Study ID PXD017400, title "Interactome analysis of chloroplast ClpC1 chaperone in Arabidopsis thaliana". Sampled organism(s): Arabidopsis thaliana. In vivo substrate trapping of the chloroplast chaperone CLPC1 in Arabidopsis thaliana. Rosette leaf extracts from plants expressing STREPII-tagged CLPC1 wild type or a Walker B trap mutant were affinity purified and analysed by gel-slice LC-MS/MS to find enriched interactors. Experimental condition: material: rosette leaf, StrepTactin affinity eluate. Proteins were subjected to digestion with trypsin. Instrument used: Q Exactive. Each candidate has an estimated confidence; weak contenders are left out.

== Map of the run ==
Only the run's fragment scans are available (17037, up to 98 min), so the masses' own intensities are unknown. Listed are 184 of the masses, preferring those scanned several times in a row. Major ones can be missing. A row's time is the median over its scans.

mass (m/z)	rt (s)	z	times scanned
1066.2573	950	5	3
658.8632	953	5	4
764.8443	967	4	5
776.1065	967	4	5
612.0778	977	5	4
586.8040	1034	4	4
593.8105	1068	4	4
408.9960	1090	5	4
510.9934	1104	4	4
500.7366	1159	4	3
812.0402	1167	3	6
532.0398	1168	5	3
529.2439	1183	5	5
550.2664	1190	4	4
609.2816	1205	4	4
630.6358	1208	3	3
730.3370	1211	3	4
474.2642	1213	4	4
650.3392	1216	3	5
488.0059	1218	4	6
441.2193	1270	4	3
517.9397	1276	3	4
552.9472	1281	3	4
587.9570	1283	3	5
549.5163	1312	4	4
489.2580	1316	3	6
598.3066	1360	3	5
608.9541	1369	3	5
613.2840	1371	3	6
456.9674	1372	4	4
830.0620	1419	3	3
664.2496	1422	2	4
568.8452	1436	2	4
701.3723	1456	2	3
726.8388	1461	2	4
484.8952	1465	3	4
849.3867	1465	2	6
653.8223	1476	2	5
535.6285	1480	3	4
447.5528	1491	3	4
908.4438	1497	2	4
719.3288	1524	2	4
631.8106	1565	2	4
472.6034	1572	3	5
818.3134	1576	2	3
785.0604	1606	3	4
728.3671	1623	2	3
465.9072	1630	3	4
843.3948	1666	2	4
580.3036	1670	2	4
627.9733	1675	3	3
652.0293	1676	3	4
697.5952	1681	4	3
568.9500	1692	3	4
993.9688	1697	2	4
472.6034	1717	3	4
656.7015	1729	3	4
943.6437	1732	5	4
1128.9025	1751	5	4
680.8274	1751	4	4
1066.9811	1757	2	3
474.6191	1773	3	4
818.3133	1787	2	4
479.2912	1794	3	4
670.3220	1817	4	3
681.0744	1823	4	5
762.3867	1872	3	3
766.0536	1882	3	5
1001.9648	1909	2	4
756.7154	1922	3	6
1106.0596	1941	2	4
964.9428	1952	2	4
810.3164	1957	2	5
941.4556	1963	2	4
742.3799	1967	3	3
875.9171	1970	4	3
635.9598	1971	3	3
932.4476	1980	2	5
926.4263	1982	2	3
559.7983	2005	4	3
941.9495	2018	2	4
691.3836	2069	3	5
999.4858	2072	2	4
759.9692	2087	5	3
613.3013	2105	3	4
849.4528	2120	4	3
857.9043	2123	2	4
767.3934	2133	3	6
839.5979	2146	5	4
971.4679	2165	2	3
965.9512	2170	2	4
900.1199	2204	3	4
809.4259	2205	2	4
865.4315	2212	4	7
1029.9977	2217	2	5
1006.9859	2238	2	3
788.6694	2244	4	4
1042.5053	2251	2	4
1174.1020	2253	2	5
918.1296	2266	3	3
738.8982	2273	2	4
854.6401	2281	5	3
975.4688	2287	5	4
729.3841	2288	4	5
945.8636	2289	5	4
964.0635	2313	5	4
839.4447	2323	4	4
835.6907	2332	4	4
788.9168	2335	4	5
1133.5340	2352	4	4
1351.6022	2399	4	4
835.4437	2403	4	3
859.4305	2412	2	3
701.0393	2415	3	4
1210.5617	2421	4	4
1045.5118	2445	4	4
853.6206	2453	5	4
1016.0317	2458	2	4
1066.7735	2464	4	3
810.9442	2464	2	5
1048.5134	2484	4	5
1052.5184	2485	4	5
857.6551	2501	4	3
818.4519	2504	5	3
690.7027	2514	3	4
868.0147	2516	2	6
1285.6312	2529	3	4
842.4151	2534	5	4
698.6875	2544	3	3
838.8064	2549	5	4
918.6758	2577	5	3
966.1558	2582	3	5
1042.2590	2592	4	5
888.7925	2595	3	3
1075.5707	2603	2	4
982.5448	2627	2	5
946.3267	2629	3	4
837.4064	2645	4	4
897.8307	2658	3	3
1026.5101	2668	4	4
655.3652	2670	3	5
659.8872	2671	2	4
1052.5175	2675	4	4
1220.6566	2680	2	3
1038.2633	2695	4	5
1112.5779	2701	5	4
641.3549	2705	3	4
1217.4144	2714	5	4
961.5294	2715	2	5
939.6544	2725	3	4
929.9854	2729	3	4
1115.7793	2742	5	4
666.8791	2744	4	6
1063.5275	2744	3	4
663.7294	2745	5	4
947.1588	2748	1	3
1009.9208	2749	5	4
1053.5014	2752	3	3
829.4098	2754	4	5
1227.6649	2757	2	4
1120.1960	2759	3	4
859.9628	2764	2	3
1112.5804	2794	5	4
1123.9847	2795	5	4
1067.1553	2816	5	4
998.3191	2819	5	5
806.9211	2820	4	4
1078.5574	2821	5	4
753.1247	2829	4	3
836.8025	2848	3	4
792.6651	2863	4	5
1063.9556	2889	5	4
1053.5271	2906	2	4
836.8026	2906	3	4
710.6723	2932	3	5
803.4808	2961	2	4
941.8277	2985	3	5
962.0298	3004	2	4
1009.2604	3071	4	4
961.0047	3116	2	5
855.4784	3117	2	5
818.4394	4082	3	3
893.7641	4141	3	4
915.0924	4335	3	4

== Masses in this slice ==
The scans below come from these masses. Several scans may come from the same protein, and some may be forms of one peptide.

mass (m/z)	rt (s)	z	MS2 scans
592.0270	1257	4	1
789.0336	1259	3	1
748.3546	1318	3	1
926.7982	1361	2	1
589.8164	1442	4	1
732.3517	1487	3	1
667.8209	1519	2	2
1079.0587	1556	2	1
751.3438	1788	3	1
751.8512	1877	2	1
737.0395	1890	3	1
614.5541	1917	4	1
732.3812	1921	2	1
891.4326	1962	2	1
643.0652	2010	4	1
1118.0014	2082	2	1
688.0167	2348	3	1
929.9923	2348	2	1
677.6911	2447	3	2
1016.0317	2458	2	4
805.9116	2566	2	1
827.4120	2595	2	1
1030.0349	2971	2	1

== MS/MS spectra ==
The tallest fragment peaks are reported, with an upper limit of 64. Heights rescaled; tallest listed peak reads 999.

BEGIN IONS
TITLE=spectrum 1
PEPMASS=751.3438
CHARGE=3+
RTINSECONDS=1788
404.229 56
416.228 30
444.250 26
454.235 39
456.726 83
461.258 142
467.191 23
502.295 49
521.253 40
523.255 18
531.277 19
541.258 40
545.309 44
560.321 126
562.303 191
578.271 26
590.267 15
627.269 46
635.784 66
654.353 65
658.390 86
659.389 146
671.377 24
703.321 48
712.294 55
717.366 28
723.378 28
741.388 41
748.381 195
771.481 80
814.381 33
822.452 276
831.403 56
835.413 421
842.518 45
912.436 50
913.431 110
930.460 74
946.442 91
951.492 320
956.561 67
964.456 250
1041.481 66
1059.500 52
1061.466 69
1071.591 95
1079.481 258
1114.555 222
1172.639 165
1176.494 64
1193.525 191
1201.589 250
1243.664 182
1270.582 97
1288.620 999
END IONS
What each peak is: 404.23 (y3 +WAK), 461.26 (y4 +G), 562.30 (y5 +T), 748.38 (y6 +W), 835.41 (y7 +S), 964.46 (y8 +E), 1079.48 (y9 +D), 1193.53 (y10 +N), 671.38 (b6), 930.46 (b9 +SGD), 1059.50 (b10 +E), 946.44 (y8-H2O), 1061.47 (y9-H2O), 1176.49 (y10-NH3), 454.24 (b4-NH3), 541.26 (b5-NH3), 654.35 (b6-NH3), 741.39 (b7-NH3), 912.44 (b9-H2O), 913.43 (b9-NH3), 456.73 (b9-H2O 2+), 1041.48 (b10-H2O), 521.25 (b10-H2O 2+), 578.27 (b11-H2O 2+), 635.78 (b12-H2O 2+), 444.25 (int. KDSL)
Peptide candidates: {"QVKDSLSGDENDESWTGWAK": 0.99}

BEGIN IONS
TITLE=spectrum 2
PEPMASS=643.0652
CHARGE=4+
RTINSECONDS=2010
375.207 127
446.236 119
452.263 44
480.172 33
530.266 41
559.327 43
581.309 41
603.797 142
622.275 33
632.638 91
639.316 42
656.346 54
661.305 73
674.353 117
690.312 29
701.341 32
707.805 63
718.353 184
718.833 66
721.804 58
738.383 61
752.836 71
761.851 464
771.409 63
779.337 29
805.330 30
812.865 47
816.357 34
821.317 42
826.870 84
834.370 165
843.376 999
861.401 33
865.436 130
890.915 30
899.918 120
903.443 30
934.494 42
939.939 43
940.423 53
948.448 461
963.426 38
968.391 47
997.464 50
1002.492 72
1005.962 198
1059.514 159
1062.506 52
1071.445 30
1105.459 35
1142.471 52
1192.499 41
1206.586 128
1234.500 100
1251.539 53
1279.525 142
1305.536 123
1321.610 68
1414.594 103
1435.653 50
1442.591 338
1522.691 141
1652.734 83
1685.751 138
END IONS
What each peak is: 452.26 (y4), 581.31 (y5 +E), 865.44 (y7 +FH), 1002.49 (y8 +H), 1059.51 (y9 +G), 530.27 (y9 2+), 1206.59 (y10 +F), 603.80 (y10 2+), 1321.61 (y11 +D), 661.31 (y11 2+), 1435.65 (y12 +N), 1522.69 (y13 +S), 761.85 (y13 2+), 1685.75 (y14 +Y), 843.38 (y14 2+), 899.92 (y15 2+ +I), 948.45 (y16 2+ +P), 632.64 (y16 3+), 1005.96 (y17 2+ +D), 1062.51 (y18 2+ +I), 375.21 (b3 +NLF), 446.24 (b4 +A), 559.33 (b5 +I), 674.35 (b6 +D), 771.41 (b7 +P), 701.34 (y6-NH3), 752.84 (y13-H2O 2+), 834.37 (y14-H2O 2+), 890.92 (y15-H2O 2+), 939.94 (y16-NH3 2+), 656.35 (b6-H2O), 480.17 (int. YSND), 690.31 (int. PIYSND)
Peptide candidates: {"NLFAIDPIYSNDFGHFHEAHPK": 0.99}

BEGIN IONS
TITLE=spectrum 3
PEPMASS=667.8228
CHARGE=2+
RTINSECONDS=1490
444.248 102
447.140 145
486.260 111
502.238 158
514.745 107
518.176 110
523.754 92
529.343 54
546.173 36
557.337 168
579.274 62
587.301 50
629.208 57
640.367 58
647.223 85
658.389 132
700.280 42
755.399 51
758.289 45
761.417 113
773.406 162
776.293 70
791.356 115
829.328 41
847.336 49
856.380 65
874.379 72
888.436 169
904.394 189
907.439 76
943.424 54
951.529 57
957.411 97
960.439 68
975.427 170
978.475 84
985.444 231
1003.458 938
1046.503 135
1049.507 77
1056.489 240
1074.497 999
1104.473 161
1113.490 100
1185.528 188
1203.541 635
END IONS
What each peak is: 444.25 (b4), 557.34 (b5 +L), 658.39 (b6 +T), 773.41 (b7 +D), 888.44 (b8 +D), 1003.46 (b9 +D), 502.24 (b9 2+), 1074.50 (b10 +A), 1203.54 (b11 +E), 640.37 (b6-H2O), 755.40 (b7-H2O), 985.44 (b9-H2O), 1056.49 (b10-H2O), 1185.53 (b11-H2O), 1046.50 (a10), 447.14 (int. TDDD)
Peptide candidates: {"VKESLTDDDAEL": 0.99}

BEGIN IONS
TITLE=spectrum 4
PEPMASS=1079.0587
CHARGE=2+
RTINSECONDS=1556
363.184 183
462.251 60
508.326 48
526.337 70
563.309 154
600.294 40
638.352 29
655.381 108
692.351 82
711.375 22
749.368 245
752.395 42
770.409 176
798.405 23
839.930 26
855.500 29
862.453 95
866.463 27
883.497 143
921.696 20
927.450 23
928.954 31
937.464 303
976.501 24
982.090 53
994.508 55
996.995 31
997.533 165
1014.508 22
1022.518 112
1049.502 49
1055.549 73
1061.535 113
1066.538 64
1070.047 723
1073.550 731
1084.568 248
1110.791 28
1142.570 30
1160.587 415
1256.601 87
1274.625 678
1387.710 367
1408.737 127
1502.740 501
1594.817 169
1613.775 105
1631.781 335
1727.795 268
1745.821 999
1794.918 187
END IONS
What each peak is: 363.18 (y3 +SEK), 462.25 (y4 +V), 563.31 (y5 +T), 692.35 (y6 +E), 749.37 (y7 +G), 862.45 (y8 +L), 976.50 (y9 +N), 1073.55 (y10 +P), 1160.59 (y11 +S), 1274.63 (y12 +N), 1387.71 (y13 +I), 1502.74 (y14 +D), 1631.78 (y15 +E), 1745.82 (y16 +N), 937.46 (y17 2+ +K), 1022.52 (y19 2+ +GI), 526.34 (b5), 655.38 (b6 +E), 770.41 (b7 +D), 883.50 (b8 +I), 997.53 (b9 +N), 1084.57 (b10 +S), 1408.74 (b13 +PNL), 1594.82 (b15 +GE), 1794.92 (b17 +TV), 1055.55 (y10-H2O), 1142.57 (y11-H2O), 1256.60 (y12-H2O), 1613.78 (y15-H2O), 1727.80 (y16-H2O), 928.95 (y17-NH3 2+), 508.33 (b5-H2O), 638.35 (b6-NH3), 752.40 (b7-H2O), 866.46 (b8-NH3), 839.93 (b16-NH3 2+), 997.00 (b19-H2O 2+), 855.50 (a8), 1070.05 (precursor-H2O 2+)
Peptide candidates: {"IGIKNEDINSPNLGETVSEK": 0.99}

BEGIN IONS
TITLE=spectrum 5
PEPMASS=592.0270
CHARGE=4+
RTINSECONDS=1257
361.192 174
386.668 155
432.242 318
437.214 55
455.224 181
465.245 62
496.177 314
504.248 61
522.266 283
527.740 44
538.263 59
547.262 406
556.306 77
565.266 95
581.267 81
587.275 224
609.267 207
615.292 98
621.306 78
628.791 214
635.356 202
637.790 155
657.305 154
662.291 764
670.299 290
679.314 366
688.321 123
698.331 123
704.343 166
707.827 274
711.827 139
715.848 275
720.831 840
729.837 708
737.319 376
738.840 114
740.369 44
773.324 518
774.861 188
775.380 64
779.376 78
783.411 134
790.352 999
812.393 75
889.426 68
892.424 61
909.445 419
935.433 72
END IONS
What each peak is: 361.19 (y2 +WR), 432.24 (y3 +A), 547.26 (y4 +D), 662.29 (y5 +D), 790.35 (y6 +Q), 889.43 (y7 +V), 715.85 (y12 2+), 496.18 (b4), 609.27 (b5 +I), 737.32 (b6 +Q), 935.43 (b8 +PT), 587.28 (b10 2+ +HT), 637.79 (b11 2+ +T), 688.32 (b12 2+ +T), 738.84 (b13 2+ +T), 773.32 (y6-NH3), 386.67 (y6-H2O 2+), 527.74 (b9-H2O 2+), 628.79 (b11-H2O 2+), 679.31 (b12-H2O 2+), 729.84 (b13-H2O 2+), 779.38 (b14-H2O 2+), 581.27 (a5), 437.21 (int. PTHT), 538.26 (int. PTHTT)
Peptide candidates: {"HEDNIQPTHTTTTVQDDAWR": 0.99}

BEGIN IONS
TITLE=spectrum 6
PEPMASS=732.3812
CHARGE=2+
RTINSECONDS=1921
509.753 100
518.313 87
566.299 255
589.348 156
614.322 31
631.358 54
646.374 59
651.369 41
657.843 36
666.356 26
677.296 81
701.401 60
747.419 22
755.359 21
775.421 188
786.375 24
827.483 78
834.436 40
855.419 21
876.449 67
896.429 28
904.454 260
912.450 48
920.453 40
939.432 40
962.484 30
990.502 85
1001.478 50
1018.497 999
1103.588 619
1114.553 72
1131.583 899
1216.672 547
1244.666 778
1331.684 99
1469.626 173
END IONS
What each peak is: 518.31 (b4), 589.35 (b5 +A), 646.37 (b6 +G), 775.42 (b7 +E), 904.45 (b8 +E), 1018.50 (b9 +N), 509.75 (b9 2+), 1131.58 (b10 +L), 566.30 (b10 2+), 1244.67 (b11 +L), 1331.68 (b12 +S), 666.36 (b12 2+), 1001.48 (b9-NH3), 1114.55 (b10-NH3), 614.32 (b11-NH3 2+), 657.84 (b12-NH3 2+), 747.42 (a7), 990.50 (a9), 1103.59 (a10), 1216.67 (a11)
Peptide candidates: {"RTFLAGEENLLSN": 0.99}

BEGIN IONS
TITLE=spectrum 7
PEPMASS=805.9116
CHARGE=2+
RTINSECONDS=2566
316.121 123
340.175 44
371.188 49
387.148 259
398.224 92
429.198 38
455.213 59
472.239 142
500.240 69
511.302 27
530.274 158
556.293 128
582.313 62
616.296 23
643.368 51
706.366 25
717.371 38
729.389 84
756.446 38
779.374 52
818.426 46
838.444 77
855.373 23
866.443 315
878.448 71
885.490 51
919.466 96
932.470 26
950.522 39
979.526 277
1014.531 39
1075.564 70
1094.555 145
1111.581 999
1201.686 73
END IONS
What each peak is: 530.27 (y4), 643.37 (y5 +I), 756.45 (y6 +L), 885.49 (y7 +E), 1014.53 (y8 +E), 1111.58 (y9 +P), 556.29 (y9 2+), 387.15 (b4), 500.24 (b5 +L), 855.37 (b8 +PEE), 1094.56 (y9-NH3), 472.24 (a5), 429.20 (int. AEDL), 455.21 (int. EDLP), 511.30 (int. LIFH), 582.31 (int. PEELI), 729.39 (int. PEELIF)
Peptide candidates: {"AAEDLPEELIFHIN": 0.99}

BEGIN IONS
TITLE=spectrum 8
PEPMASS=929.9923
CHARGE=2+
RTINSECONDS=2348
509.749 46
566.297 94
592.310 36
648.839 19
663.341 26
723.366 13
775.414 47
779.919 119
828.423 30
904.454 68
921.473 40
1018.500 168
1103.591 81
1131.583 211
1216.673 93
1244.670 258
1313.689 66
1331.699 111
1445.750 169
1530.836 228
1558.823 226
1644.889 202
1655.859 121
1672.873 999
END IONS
Compared with scan 6, the neutral mass is about 395.22 Da heavier. Recurring here: scan 6's b7, b8, b9, b9 2+, b10, b10 2+, b11 and b12.
What each peak is: 775.41 (b7), 904.45 (b8 +E), 1018.50 (b9 +N), 509.75 (b9 2+), 1131.58 (b10 +L), 566.30 (b10 2+), 1244.67 (b11 +L), 1331.70 (b12 +S), 1445.75 (b13 +N), 723.37 (b13 2+), 1558.82 (b14 +L), 779.92 (b14 2+), 1672.87 (b15 +N), 1313.69 (b12-H2O), 1655.86 (b15-NH3), 828.42 (b15-NH3 2+), 1103.59 (a10), 1216.67 (a11), 1530.84 (a14), 1644.89 (a15), 921.47 (precursor-NH3 2+)
Peptide candidates: {"RTFLAGEENLLSNLNPA": 0.99}

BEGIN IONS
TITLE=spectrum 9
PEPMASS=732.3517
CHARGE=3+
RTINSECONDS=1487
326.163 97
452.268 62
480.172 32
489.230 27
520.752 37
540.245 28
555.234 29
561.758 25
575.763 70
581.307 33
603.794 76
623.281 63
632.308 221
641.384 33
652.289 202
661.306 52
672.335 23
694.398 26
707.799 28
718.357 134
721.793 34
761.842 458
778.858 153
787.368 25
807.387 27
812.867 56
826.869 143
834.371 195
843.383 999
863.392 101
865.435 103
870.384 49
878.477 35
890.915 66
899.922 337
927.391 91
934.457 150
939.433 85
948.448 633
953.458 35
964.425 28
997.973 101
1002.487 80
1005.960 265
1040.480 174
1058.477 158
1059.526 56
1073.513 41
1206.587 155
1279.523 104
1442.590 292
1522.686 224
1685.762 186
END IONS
Against scan 2, this peptide measures about 374.20 Da lighter. Shared peaks include scan 2's y11 2+, y13, y13 2+, y14, y14 2+, y15 2+, y16 2+ and y17 2+.
What each peak is: 452.27 (y4), 581.31 (y5 +E), 718.36 (y6 +H), 865.44 (y7 +F), 1002.49 (y8 +H), 1059.53 (y9 +G), 1206.59 (y10 +F), 603.79 (y10 2+), 661.31 (y11 2+ +D), 1522.69 (y13 +SN), 761.84 (y13 2+), 1685.76 (y14 +Y), 843.38 (y14 2+), 899.92 (y15 2+ +I), 948.45 (y16 2+ +P), 1005.96 (y17 2+ +D), 652.29 (y11-H2O 2+), 834.37 (y14-H2O 2+), 890.92 (y15-H2O 2+), 939.43 (y16-H2O 2+), 863.39 (b15-H2O 2+), 480.17 (int. YSND), 489.23 (int. FGHF)
Peptide candidates: {"AIDPIYSNDFGHFHEAHPK": 0.99}

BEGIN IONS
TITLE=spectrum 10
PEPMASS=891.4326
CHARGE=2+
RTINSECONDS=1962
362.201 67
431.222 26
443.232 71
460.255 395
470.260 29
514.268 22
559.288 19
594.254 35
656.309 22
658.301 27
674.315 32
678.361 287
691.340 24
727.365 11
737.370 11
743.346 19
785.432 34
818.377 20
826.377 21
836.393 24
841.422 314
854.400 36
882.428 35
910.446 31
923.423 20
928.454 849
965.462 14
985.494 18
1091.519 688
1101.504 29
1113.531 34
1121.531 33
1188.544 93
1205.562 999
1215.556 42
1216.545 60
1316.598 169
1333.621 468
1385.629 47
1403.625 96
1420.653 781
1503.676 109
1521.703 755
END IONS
What each peak is: 460.26 (y4), 678.36 (y6 +FA), 841.42 (y7 +Y), 928.45 (y8 +S), 1091.52 (y9 +Y), 1205.56 (y10 +N), 1333.62 (y11 +Q), 1420.65 (y12 +S), 1521.70 (y13 +T), 691.34 (b6), 854.40 (b7 +Y), 514.27 (y5-NH3), 910.45 (y8-H2O), 1188.54 (y10-NH3), 1316.60 (y11-NH3), 1403.63 (y12-NH3), 826.38 (y14-NH3 2+), 559.29 (b5-H2O), 674.32 (b6-NH3), 836.39 (b7-H2O), 923.42 (b8-H2O), 1503.68 (b13-NH3), 882.43 (precursor-H2O 2+)
Peptide candidates: {"LFTSQNYSYFAPTSR": 0.99}

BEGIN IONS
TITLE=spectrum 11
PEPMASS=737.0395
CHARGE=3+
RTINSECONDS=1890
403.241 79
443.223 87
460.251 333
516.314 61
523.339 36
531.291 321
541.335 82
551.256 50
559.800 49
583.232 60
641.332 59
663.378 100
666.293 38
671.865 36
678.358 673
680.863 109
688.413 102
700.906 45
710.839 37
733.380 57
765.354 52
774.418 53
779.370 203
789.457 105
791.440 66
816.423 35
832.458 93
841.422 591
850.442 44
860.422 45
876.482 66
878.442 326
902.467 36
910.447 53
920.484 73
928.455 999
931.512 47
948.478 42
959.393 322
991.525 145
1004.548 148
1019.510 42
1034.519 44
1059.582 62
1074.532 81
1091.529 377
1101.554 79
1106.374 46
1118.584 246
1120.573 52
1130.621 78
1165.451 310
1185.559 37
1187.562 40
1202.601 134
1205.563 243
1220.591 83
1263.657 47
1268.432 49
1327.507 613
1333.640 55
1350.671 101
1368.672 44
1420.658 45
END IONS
Relative to scan 10, the neutral mass is about 427.25 Da heavier. The peaks in common include scan 10's y4, y6, y7, y8, y9, y10, y11 and y12. Shifted by that mass: that scan's b6 to 1118.58 (b10 here).
What each peak is: 460.25 (y4), 531.29 (y5 +A), 678.36 (y6 +F), 841.42 (y7 +Y), 928.46 (y8 +S), 1091.53 (y9 +Y), 1205.56 (y10 +N), 1333.64 (y11 +Q), 1420.66 (y12 +S), 710.84 (y12 2+), 541.34 (b5), 688.41 (b6 +F), 789.46 (b7 +T), 876.48 (b8 +S), 1004.55 (b9 +Q), 1118.58 (b10 +N), 559.80 (b10 2+), 641.33 (b11 2+ +Y), 1368.67 (b12 +S), 443.22 (y4-NH3), 910.45 (y8-H2O), 1187.56 (y10-H2O), 1101.55 (b10-NH3), 1263.66 (b11-H2O), 1350.67 (b12-H2O)
Peptide candidates: {"VAEKLFTSQNYSYFAPTSR": 0.99}

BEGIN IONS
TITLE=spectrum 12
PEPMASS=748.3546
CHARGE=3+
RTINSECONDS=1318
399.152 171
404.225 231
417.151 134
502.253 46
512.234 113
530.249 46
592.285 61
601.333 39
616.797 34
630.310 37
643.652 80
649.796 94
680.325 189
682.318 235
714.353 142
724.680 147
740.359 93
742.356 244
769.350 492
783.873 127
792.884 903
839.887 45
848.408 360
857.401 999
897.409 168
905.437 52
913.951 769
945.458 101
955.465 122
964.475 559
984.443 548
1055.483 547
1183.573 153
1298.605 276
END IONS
What each peak is: 404.23 (y4), 682.32 (y6 +YD), 769.35 (y7 +S), 897.41 (y8 +Q), 984.44 (y9 +S), 1055.48 (y10 +A), 1183.57 (y11 +K), 592.29 (y11 2+), 1298.61 (y12 +D), 649.80 (y12 2+), 792.88 (y15 2+ +SAK), 857.40 (y16 2+ +E), 913.95 (y17 2+ +L), 964.48 (y18 2+ +T), 724.68 (y20 3+ +DE), 530.25 (b5), 945.46 (b9), 630.31 (b12 2+ +DKA), 740.36 (y14-H2O 2+), 783.87 (y15-H2O 2+), 848.41 (y16-H2O 2+), 905.44 (y17-NH3 2+), 955.47 (y18-H2O 2+), 399.15 (b4-H2O), 512.23 (b5-H2O), 502.25 (a5), 742.36 (precursor-H2O 3+)
Peptide candidates: {"ADETLESAKDKASQSYDSAAR": 0.99}

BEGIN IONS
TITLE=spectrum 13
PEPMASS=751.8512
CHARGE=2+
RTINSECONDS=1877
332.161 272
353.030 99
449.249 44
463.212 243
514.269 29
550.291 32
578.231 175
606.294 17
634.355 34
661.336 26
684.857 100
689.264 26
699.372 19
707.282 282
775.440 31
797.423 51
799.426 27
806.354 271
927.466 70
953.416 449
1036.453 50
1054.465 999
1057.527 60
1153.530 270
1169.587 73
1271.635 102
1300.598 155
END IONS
What each peak is: 463.21 (y4), 578.23 (y5 +N[Deamidated]), 707.28 (y6 +E), 806.35 (y7 +V), 953.42 (y8 +F), 1054.47 (y9 +T), 1153.53 (y10 +V), 1300.60 (y11 +F), 550.29 (b5), 689.26 (y6-H2O), 1036.45 (y9-H2O), 332.16 (b3-H2O)
Peptide candidates: {"TTFVTFVEN[Deamidated]GC[Carbamidomethyl]AR": 0.99}

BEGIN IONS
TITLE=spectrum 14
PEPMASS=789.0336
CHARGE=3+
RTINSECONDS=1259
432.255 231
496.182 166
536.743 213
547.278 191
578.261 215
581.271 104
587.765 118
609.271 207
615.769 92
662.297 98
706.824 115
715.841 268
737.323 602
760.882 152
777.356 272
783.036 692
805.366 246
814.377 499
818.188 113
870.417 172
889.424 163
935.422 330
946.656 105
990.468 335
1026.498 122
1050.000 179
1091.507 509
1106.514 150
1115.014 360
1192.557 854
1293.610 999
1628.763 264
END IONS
Same neutral mass as scan 5, at another charge and at about the same time. The peaks in common include that scan's b4, b5, b6, b8, y5, y7 and y12 2+.
What each peak is: 662.30 (y5), 889.42 (y7 +VQ), 990.47 (y8 +T), 1091.51 (y9 +T), 1192.56 (y10 +T), 1293.61 (y11 +T), 715.84 (y12 2+ +H), 1628.76 (y14 +PT), 1050.00 (y18 2+), 496.18 (b4), 609.27 (b5 +I), 737.32 (b6 +Q), 935.42 (b8 +PT), 536.74 (b9 2+ +H), 706.82 (y12-H2O 2+), 870.42 (y15-NH3 2+), 578.26 (b10-H2O 2+), 581.27 (a5), 783.04 (precursor-H2O 3+)
Peptide candidates: {"HEDNIQPTHTTTTVQDDAWR": 0.99}

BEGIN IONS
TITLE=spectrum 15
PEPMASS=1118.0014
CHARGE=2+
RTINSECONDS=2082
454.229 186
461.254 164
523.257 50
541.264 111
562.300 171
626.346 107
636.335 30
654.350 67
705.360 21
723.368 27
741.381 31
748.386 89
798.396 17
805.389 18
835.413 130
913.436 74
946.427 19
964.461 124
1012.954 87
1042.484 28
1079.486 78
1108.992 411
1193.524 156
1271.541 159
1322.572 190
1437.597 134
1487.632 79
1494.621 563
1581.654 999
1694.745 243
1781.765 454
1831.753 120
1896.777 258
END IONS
Against scan 1, the neutral mass is about 17.02 Da lighter. Recurring here: that scan's y4, y5, y6, y7, y8, y9 and y10. Moved by the same mass: that scan's b6 to 654.35, b9 to 913.44, b10 to 1042.48.
What each peak is: 461.25 (y4), 562.30 (y5 +T), 748.39 (y6 +W), 835.41 (y7 +S), 964.46 (y8 +E), 1079.49 (y9 +D), 1193.52 (y10 +N), 1322.57 (y11 +E), 1437.60 (y12 +D), 1494.62 (y13 +G), 1581.65 (y14 +S), 1694.75 (y15 +L), 1781.77 (y16 +S), 1896.78 (y17 +D), 1012.95 (y18 2+ +K), 454.23 (b4), 541.26 (b5 +S), 654.35 (b6 +L), 741.38 (b7 +S), 798.40 (b8 +G), 913.44 (b9 +D), 1042.48 (b10 +E), 1271.54 (b12 +ND), 1487.63 (b14 +ES), 1831.75 (b17 +WTG), 523.26 (b5-H2O), 636.34 (b6-H2O), 723.37 (b7-H2O), 1108.99 (precursor-H2O 2+)
Peptide candidates: {"[Gln->pyro-Glu]-QVKDSLSGDENDESWTGWAK": 0.99}

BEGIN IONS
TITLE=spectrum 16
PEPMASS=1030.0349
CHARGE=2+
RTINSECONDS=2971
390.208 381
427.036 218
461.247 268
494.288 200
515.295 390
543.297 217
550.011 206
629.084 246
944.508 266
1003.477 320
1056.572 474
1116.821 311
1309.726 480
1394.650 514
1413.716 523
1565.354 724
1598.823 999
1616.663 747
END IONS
What each peak is: 515.30 (y5), 1056.57 (y10), 1598.82 (y15), 390.21 (b3 +[Formyl]-TFL), 461.25 (b4 +A), 1003.48 (b9), 1413.72 (b13-NH3)
Peptide candidates: {"[Formyl]-TFLAGEENLLSNLNPAATR": 0.35}

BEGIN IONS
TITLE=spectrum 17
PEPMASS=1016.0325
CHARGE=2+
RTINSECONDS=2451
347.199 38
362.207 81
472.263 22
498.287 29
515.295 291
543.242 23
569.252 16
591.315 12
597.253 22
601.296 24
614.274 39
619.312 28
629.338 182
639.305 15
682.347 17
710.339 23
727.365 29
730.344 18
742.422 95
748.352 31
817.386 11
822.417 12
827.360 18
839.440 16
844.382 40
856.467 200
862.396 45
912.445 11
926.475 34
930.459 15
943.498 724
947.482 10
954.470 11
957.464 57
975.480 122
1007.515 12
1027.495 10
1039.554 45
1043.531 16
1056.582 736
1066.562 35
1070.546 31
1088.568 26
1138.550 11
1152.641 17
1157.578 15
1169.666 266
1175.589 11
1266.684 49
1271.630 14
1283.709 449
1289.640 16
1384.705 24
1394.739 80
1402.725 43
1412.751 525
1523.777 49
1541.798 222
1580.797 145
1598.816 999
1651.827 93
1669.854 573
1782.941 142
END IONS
What each peak is: 515.30 (y5), 629.34 (y6 +N), 742.42 (y7 +L), 856.47 (y8 +N), 943.50 (y9 +S), 1056.58 (y10 +L), 1169.67 (y11 +L), 1283.71 (y12 +N), 1412.75 (y13 +E), 1541.80 (y14 +E), 1598.82 (y15 +G), 1669.85 (y16 +A), 1782.94 (y17 +L), 362.21 (b3 +TFL), 619.31 (b6 +AGE), 748.35 (b7 +E), 862.40 (b8 +N), 975.48 (b9 +L), 1088.57 (b10 +L), 1175.59 (b11 +S), 1289.64 (b12 +N), 1402.73 (b13 +L), 839.44 (y8-NH3), 926.48 (y9-NH3), 1039.55 (y10-NH3), 1152.64 (y11-NH3), 1266.68 (y12-NH3), 1394.74 (y13-H2O), 1523.78 (y14-H2O), 1580.80 (y15-H2O), 601.30 (b6-H2O), 730.34 (b7-H2O), 844.38 (b8-H2O), 957.46 (b9-H2O), 1070.55 (b10-H2O), 1157.58 (b11-H2O), 1271.63 (b12-H2O), 1384.71 (b13-H2O), 591.32 (a6), 947.48 (a9), 1007.52 (precursor-NH3 2+)
Peptide candidates: {"TFLAGEENLLSNLNPAATR": 0.99}

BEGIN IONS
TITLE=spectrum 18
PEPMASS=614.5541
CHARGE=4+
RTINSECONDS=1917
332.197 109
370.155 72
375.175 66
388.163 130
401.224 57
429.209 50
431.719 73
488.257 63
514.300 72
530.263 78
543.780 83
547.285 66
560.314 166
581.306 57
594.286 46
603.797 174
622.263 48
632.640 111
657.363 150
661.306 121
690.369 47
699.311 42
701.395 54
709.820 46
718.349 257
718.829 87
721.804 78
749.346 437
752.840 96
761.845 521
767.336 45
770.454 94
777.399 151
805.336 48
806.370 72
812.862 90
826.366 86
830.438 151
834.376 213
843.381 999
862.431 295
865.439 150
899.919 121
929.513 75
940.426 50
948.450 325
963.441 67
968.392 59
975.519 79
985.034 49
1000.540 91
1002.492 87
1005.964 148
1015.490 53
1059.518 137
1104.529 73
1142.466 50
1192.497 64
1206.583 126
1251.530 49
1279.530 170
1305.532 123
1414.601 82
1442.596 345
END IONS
Against scan 2, this peptide measures about 114.04 Da lighter. The peaks in common include that scan's y10 2+, y11 2+, y13 2+, y14 2+, y15 2+, y16 2+, y16 3+ and y17 2+. Shifted by that mass: scan 2's b4 to 332.20 (b3 here), b6 to 560.31 (b5 here), b7 to 657.36 (b6 here).
What each peak is: 581.31 (y5), 865.44 (y7 +FH), 1002.49 (y8 +H), 1059.52 (y9 +G), 530.26 (y9 2+), 1206.58 (y10 +F), 603.80 (y10 2+), 661.31 (y11 2+ +D), 761.85 (y13 2+ +SN), 843.38 (y14 2+ +Y), 899.92 (y15 2+ +I), 948.45 (y16 2+ +P), 632.64 (y16 3+), 1005.96 (y17 2+ +D), 332.20 (b3 +LFA), 560.31 (b5 +ID), 657.36 (b6 +P), 770.45 (b7 +I), 709.82 (y12-NH3 2+), 752.84 (y13-H2O 2+), 834.38 (y14-H2O 2+)
Peptide candidates: {"LFAIDPIYSNDFGHFHEAHPK": 0.99}

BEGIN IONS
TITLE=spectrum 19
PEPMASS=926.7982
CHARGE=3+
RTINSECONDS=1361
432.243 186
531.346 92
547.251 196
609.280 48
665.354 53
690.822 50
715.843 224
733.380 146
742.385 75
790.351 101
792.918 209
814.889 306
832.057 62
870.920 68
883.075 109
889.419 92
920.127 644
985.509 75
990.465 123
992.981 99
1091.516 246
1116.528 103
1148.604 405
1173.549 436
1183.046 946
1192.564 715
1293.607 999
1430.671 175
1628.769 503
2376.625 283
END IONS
What each peak is: 432.24 (y3 +AWR), 790.35 (y6 +QDD), 889.42 (y7 +V), 990.47 (y8 +T), 1091.52 (y9 +T), 1192.56 (y10 +T), 1293.61 (y11 +T), 1430.67 (y12 +H), 715.84 (y12 2+), 1628.77 (y14 +PT), 814.89 (y14 2+), 1183.05 (y20 2+), 1148.60 (b10), 742.39 (b13 2+ +PTH), 792.92 (b14 2+ +T), 531.35 (b5-H2O), 665.35 (b12-NH3 2+), 733.38 (b13-H2O 2+), 985.51 (b18-NH3 2+), 920.13 (precursor-H2O 3+)
Peptide candidates: {"IGLKHEDNIQPTHTTTTVQDDAWR selected as M+2": 0.90}

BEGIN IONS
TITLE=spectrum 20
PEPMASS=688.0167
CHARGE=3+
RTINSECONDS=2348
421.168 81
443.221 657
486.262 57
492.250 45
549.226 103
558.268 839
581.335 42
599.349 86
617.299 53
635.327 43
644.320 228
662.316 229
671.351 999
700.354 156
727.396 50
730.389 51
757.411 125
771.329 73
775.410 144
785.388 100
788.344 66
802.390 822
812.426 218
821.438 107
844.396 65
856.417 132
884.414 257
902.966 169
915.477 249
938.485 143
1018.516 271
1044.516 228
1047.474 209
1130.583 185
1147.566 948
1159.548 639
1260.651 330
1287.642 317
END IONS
What each peak is: 558.27 (y5), 671.35 (y6 +L), 802.39 (y7 +M), 915.48 (y8 +L), 1044.52 (y9 +E), 1159.55 (y10 +D), 1287.64 (y11 +K), 644.32 (y11 2+), 757.41 (y13 2+ +II), 821.44 (y14 2+ +Q), 902.97 (y15 2+ +Y), 938.49 (y16 2+ +A), 421.17 (b4), 549.23 (b5 +Q), 662.32 (b6 +I), 775.41 (b7 +I), 1018.52 (b9 +KD), 1147.57 (b10 +E), 1260.65 (b11 +L), 635.33 (y11-H2O 2+), 812.43 (y14-H2O 2+)
Peptide candidates: {"DAAYQIIKDELMLDGNPR": 0.99}

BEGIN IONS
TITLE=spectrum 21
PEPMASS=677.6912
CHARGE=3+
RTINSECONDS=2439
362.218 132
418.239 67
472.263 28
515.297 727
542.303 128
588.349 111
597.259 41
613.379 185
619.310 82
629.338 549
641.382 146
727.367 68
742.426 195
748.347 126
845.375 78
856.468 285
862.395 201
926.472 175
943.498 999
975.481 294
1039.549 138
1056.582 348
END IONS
The same neutral mass as scan 17, in a different charge state and at about the same time. The peaks in common include scan 17's b8, b9, y5, y6, y7, y8, y9 and y10.
What each peak is: 418.24 (y4), 515.30 (y5 +P), 629.34 (y6 +N), 742.43 (y7 +L), 856.47 (y8 +N), 943.50 (y9 +S), 1056.58 (y10 +L), 619.31 (b6), 748.35 (b7 +E), 862.40 (b8 +N), 975.48 (b9 +L), 926.47 (y9-NH3), 1039.55 (y10-NH3), 845.38 (b8-NH3)
Peptide candidates: {"TFLAGEENLLSNLNPAATR": 0.99}

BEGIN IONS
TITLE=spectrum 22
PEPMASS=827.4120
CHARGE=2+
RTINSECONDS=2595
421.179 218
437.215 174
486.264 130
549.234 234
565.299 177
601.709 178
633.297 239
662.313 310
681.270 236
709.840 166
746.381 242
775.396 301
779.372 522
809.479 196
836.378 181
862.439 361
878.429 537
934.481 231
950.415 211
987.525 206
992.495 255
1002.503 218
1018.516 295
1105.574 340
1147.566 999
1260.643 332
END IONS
Relative to scan 20, this peptide measures about 408.22 Da lighter. Recurring here: that scan's b5, b6, b7, b9, b10 and b11.
What each peak is: 992.50 (y8), 1105.57 (y9 +I), 549.23 (b5), 662.31 (b6 +I), 775.40 (b7 +I), 1018.52 (b9 +KD), 1147.57 (b10 +E), 1260.64 (b11 +L)
Peptide candidates: {"DAAYQIIKDELM[Oxidation]LD": 0.99}

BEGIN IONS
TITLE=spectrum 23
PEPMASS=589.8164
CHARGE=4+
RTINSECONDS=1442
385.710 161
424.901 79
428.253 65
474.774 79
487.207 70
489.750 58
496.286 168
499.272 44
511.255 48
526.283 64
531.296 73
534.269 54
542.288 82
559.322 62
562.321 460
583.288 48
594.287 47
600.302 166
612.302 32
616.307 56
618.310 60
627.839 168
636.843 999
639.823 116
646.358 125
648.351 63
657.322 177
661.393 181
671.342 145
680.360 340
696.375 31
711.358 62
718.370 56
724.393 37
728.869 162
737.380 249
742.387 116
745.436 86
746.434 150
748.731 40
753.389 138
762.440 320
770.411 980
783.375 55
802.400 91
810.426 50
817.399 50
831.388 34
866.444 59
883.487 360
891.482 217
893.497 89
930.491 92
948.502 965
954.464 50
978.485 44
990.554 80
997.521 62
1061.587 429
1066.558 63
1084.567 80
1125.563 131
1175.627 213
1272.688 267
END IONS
Against scan 4, the neutral mass is about 199.13 Da heavier. Recurring here: that scan's b7, b8, b9 and b10. Moved by the same mass: that scan's y3 to 562.32 (y5 here), y4 to 661.39 (y6 here), y5 to 762.44 (y7 here), y6 to 891.48 (y8 here), y7 to 948.50 (y9 here).
What each peak is: 562.32 (y5), 661.39 (y6 +V), 762.44 (y7 +T), 891.48 (y8 +E), 948.50 (y9 +G), 1061.59 (y10 +L), 531.30 (y10 2+), 1175.63 (y11 +N), 1272.69 (y12 +P), 636.84 (y12 2+), 424.90 (y12 3+), 680.36 (y13 2+ +S), 737.38 (y14 2+ +N), 770.41 (b7), 385.71 (b7 2+), 883.49 (b8 +I), 997.52 (b9 +N), 499.27 (b9 2+), 1084.57 (b10 +S), 930.49 (y9-H2O), 627.84 (y12-H2O 2+), 671.34 (y13-H2O 2+), 728.87 (y14-NH3 2+), 753.39 (b7-NH3), 1066.56 (b10-H2O), 534.27 (b10-NH3 2+), 639.82 (b12-NH3 2+), 696.38 (b13-NH3 2+), 724.39 (b14-H2O 2+), 511.26 (int. PNLGE), 612.30 (int. PNLGET)
Peptide candidates: {"IGIKNEDINSPNLGETVSEKAK": 0.99}

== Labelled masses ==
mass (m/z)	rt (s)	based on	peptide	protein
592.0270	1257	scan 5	HEDNIQPTHTTTTVQDDAWR	Late embryogenesis abundant protein (LEA) family protein (F4J573)
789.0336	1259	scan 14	HEDNIQPTHTTTTVQDDAWR	Late embryogenesis abundant protein (LEA) family protein (F4J573)
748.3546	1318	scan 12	ADETLESAKDKASQSYDSAAR	Late embryogenesis abundant protein (LEA) family protein (F4J573)
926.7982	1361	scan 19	IGLKHEDNIQPTHTTTTVQDDAWR selected as M+2	Late embryogenesis abundant protein (LEA) family protein (F4J573)
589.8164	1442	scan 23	IGIKNEDINSPNLGETVSEKAK	Late embryogenesis abundant protein (LEA) family protein (F4J573)
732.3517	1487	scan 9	AIDPIYSNDFGHFHEAHPK	PAP85
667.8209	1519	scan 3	VKESLTDDDAEL	Late embryogenesis abundant protein (LEA) family protein (F4J573)
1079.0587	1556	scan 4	IGIKNEDINSPNLGETVSEK	Late embryogenesis abundant protein (LEA) family protein (F4J573)
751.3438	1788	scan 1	QVKDSLSGDENDESWTGWAK	Late embryogenesis abundant protein (LEA) family protein (F4J573)
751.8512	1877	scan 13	TTFVTFVEN[Deamidated]GC[Carbamidomethyl]AR	PAP85
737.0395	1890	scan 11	VAEKLFTSQNYSYFAPTSR	PAP85
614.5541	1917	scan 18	LFAIDPIYSNDFGHFHEAHPK	PAP85
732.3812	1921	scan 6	RTFLAGEENLLSN	PAP85
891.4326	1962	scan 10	LFTSQNYSYFAPTSR	PAP85
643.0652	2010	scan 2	NLFAIDPIYSNDFGHFHEAHPK	PAP85
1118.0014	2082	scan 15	[Gln->pyro-Glu]-QVKDSLSGDENDESWTGWAK	Late embryogenesis abundant protein (LEA) family protein (F4J573)
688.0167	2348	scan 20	DAAYQIIKDELMLDGNPR	GAD2
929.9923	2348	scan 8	RTFLAGEENLLSNLNPA	PAP85
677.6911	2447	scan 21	TFLAGEENLLSNLNPAATR	PAP85
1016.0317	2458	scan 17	TFLAGEENLLSNLNPAATR	PAP85
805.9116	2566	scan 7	AAEDLPEELIFHIN	GAD2
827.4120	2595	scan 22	DAAYQIIKDELM[Oxidation]LD	GAD2
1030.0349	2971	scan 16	[Formyl]-TFLAGEENLLSNLNPAATR (only a guess)	PAP85, if the peptide is right

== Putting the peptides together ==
- Scans 1, 3, 4, 5, 12, 14, 15, 19 and 23: 7 peptides of Late embryogenesis abundant protein (LEA) family protein (At3g17520, F4J573). These scans cover residues 48-71, 140-159, 162-183, 251-271 and 287-298 of its 298 residues.
- Scans 2, 6, 8, 9, 10, 11, 13, 17, 18 and 21: 9 peptides of Vicilin-like seed storage protein At3g22640 (PAP85, Q9LUJ7). These scans cover residues 279-300, 331-343, 418-437 and 446-464 of its 486 residues. Scan 16 may belong here too.
- Scans 7, 20 and 22: 3 peptides of Glutamate decarboxylase 2 (GAD2, Q42472). These scans cover residues 39-56 and 291-304 of its 494 residues.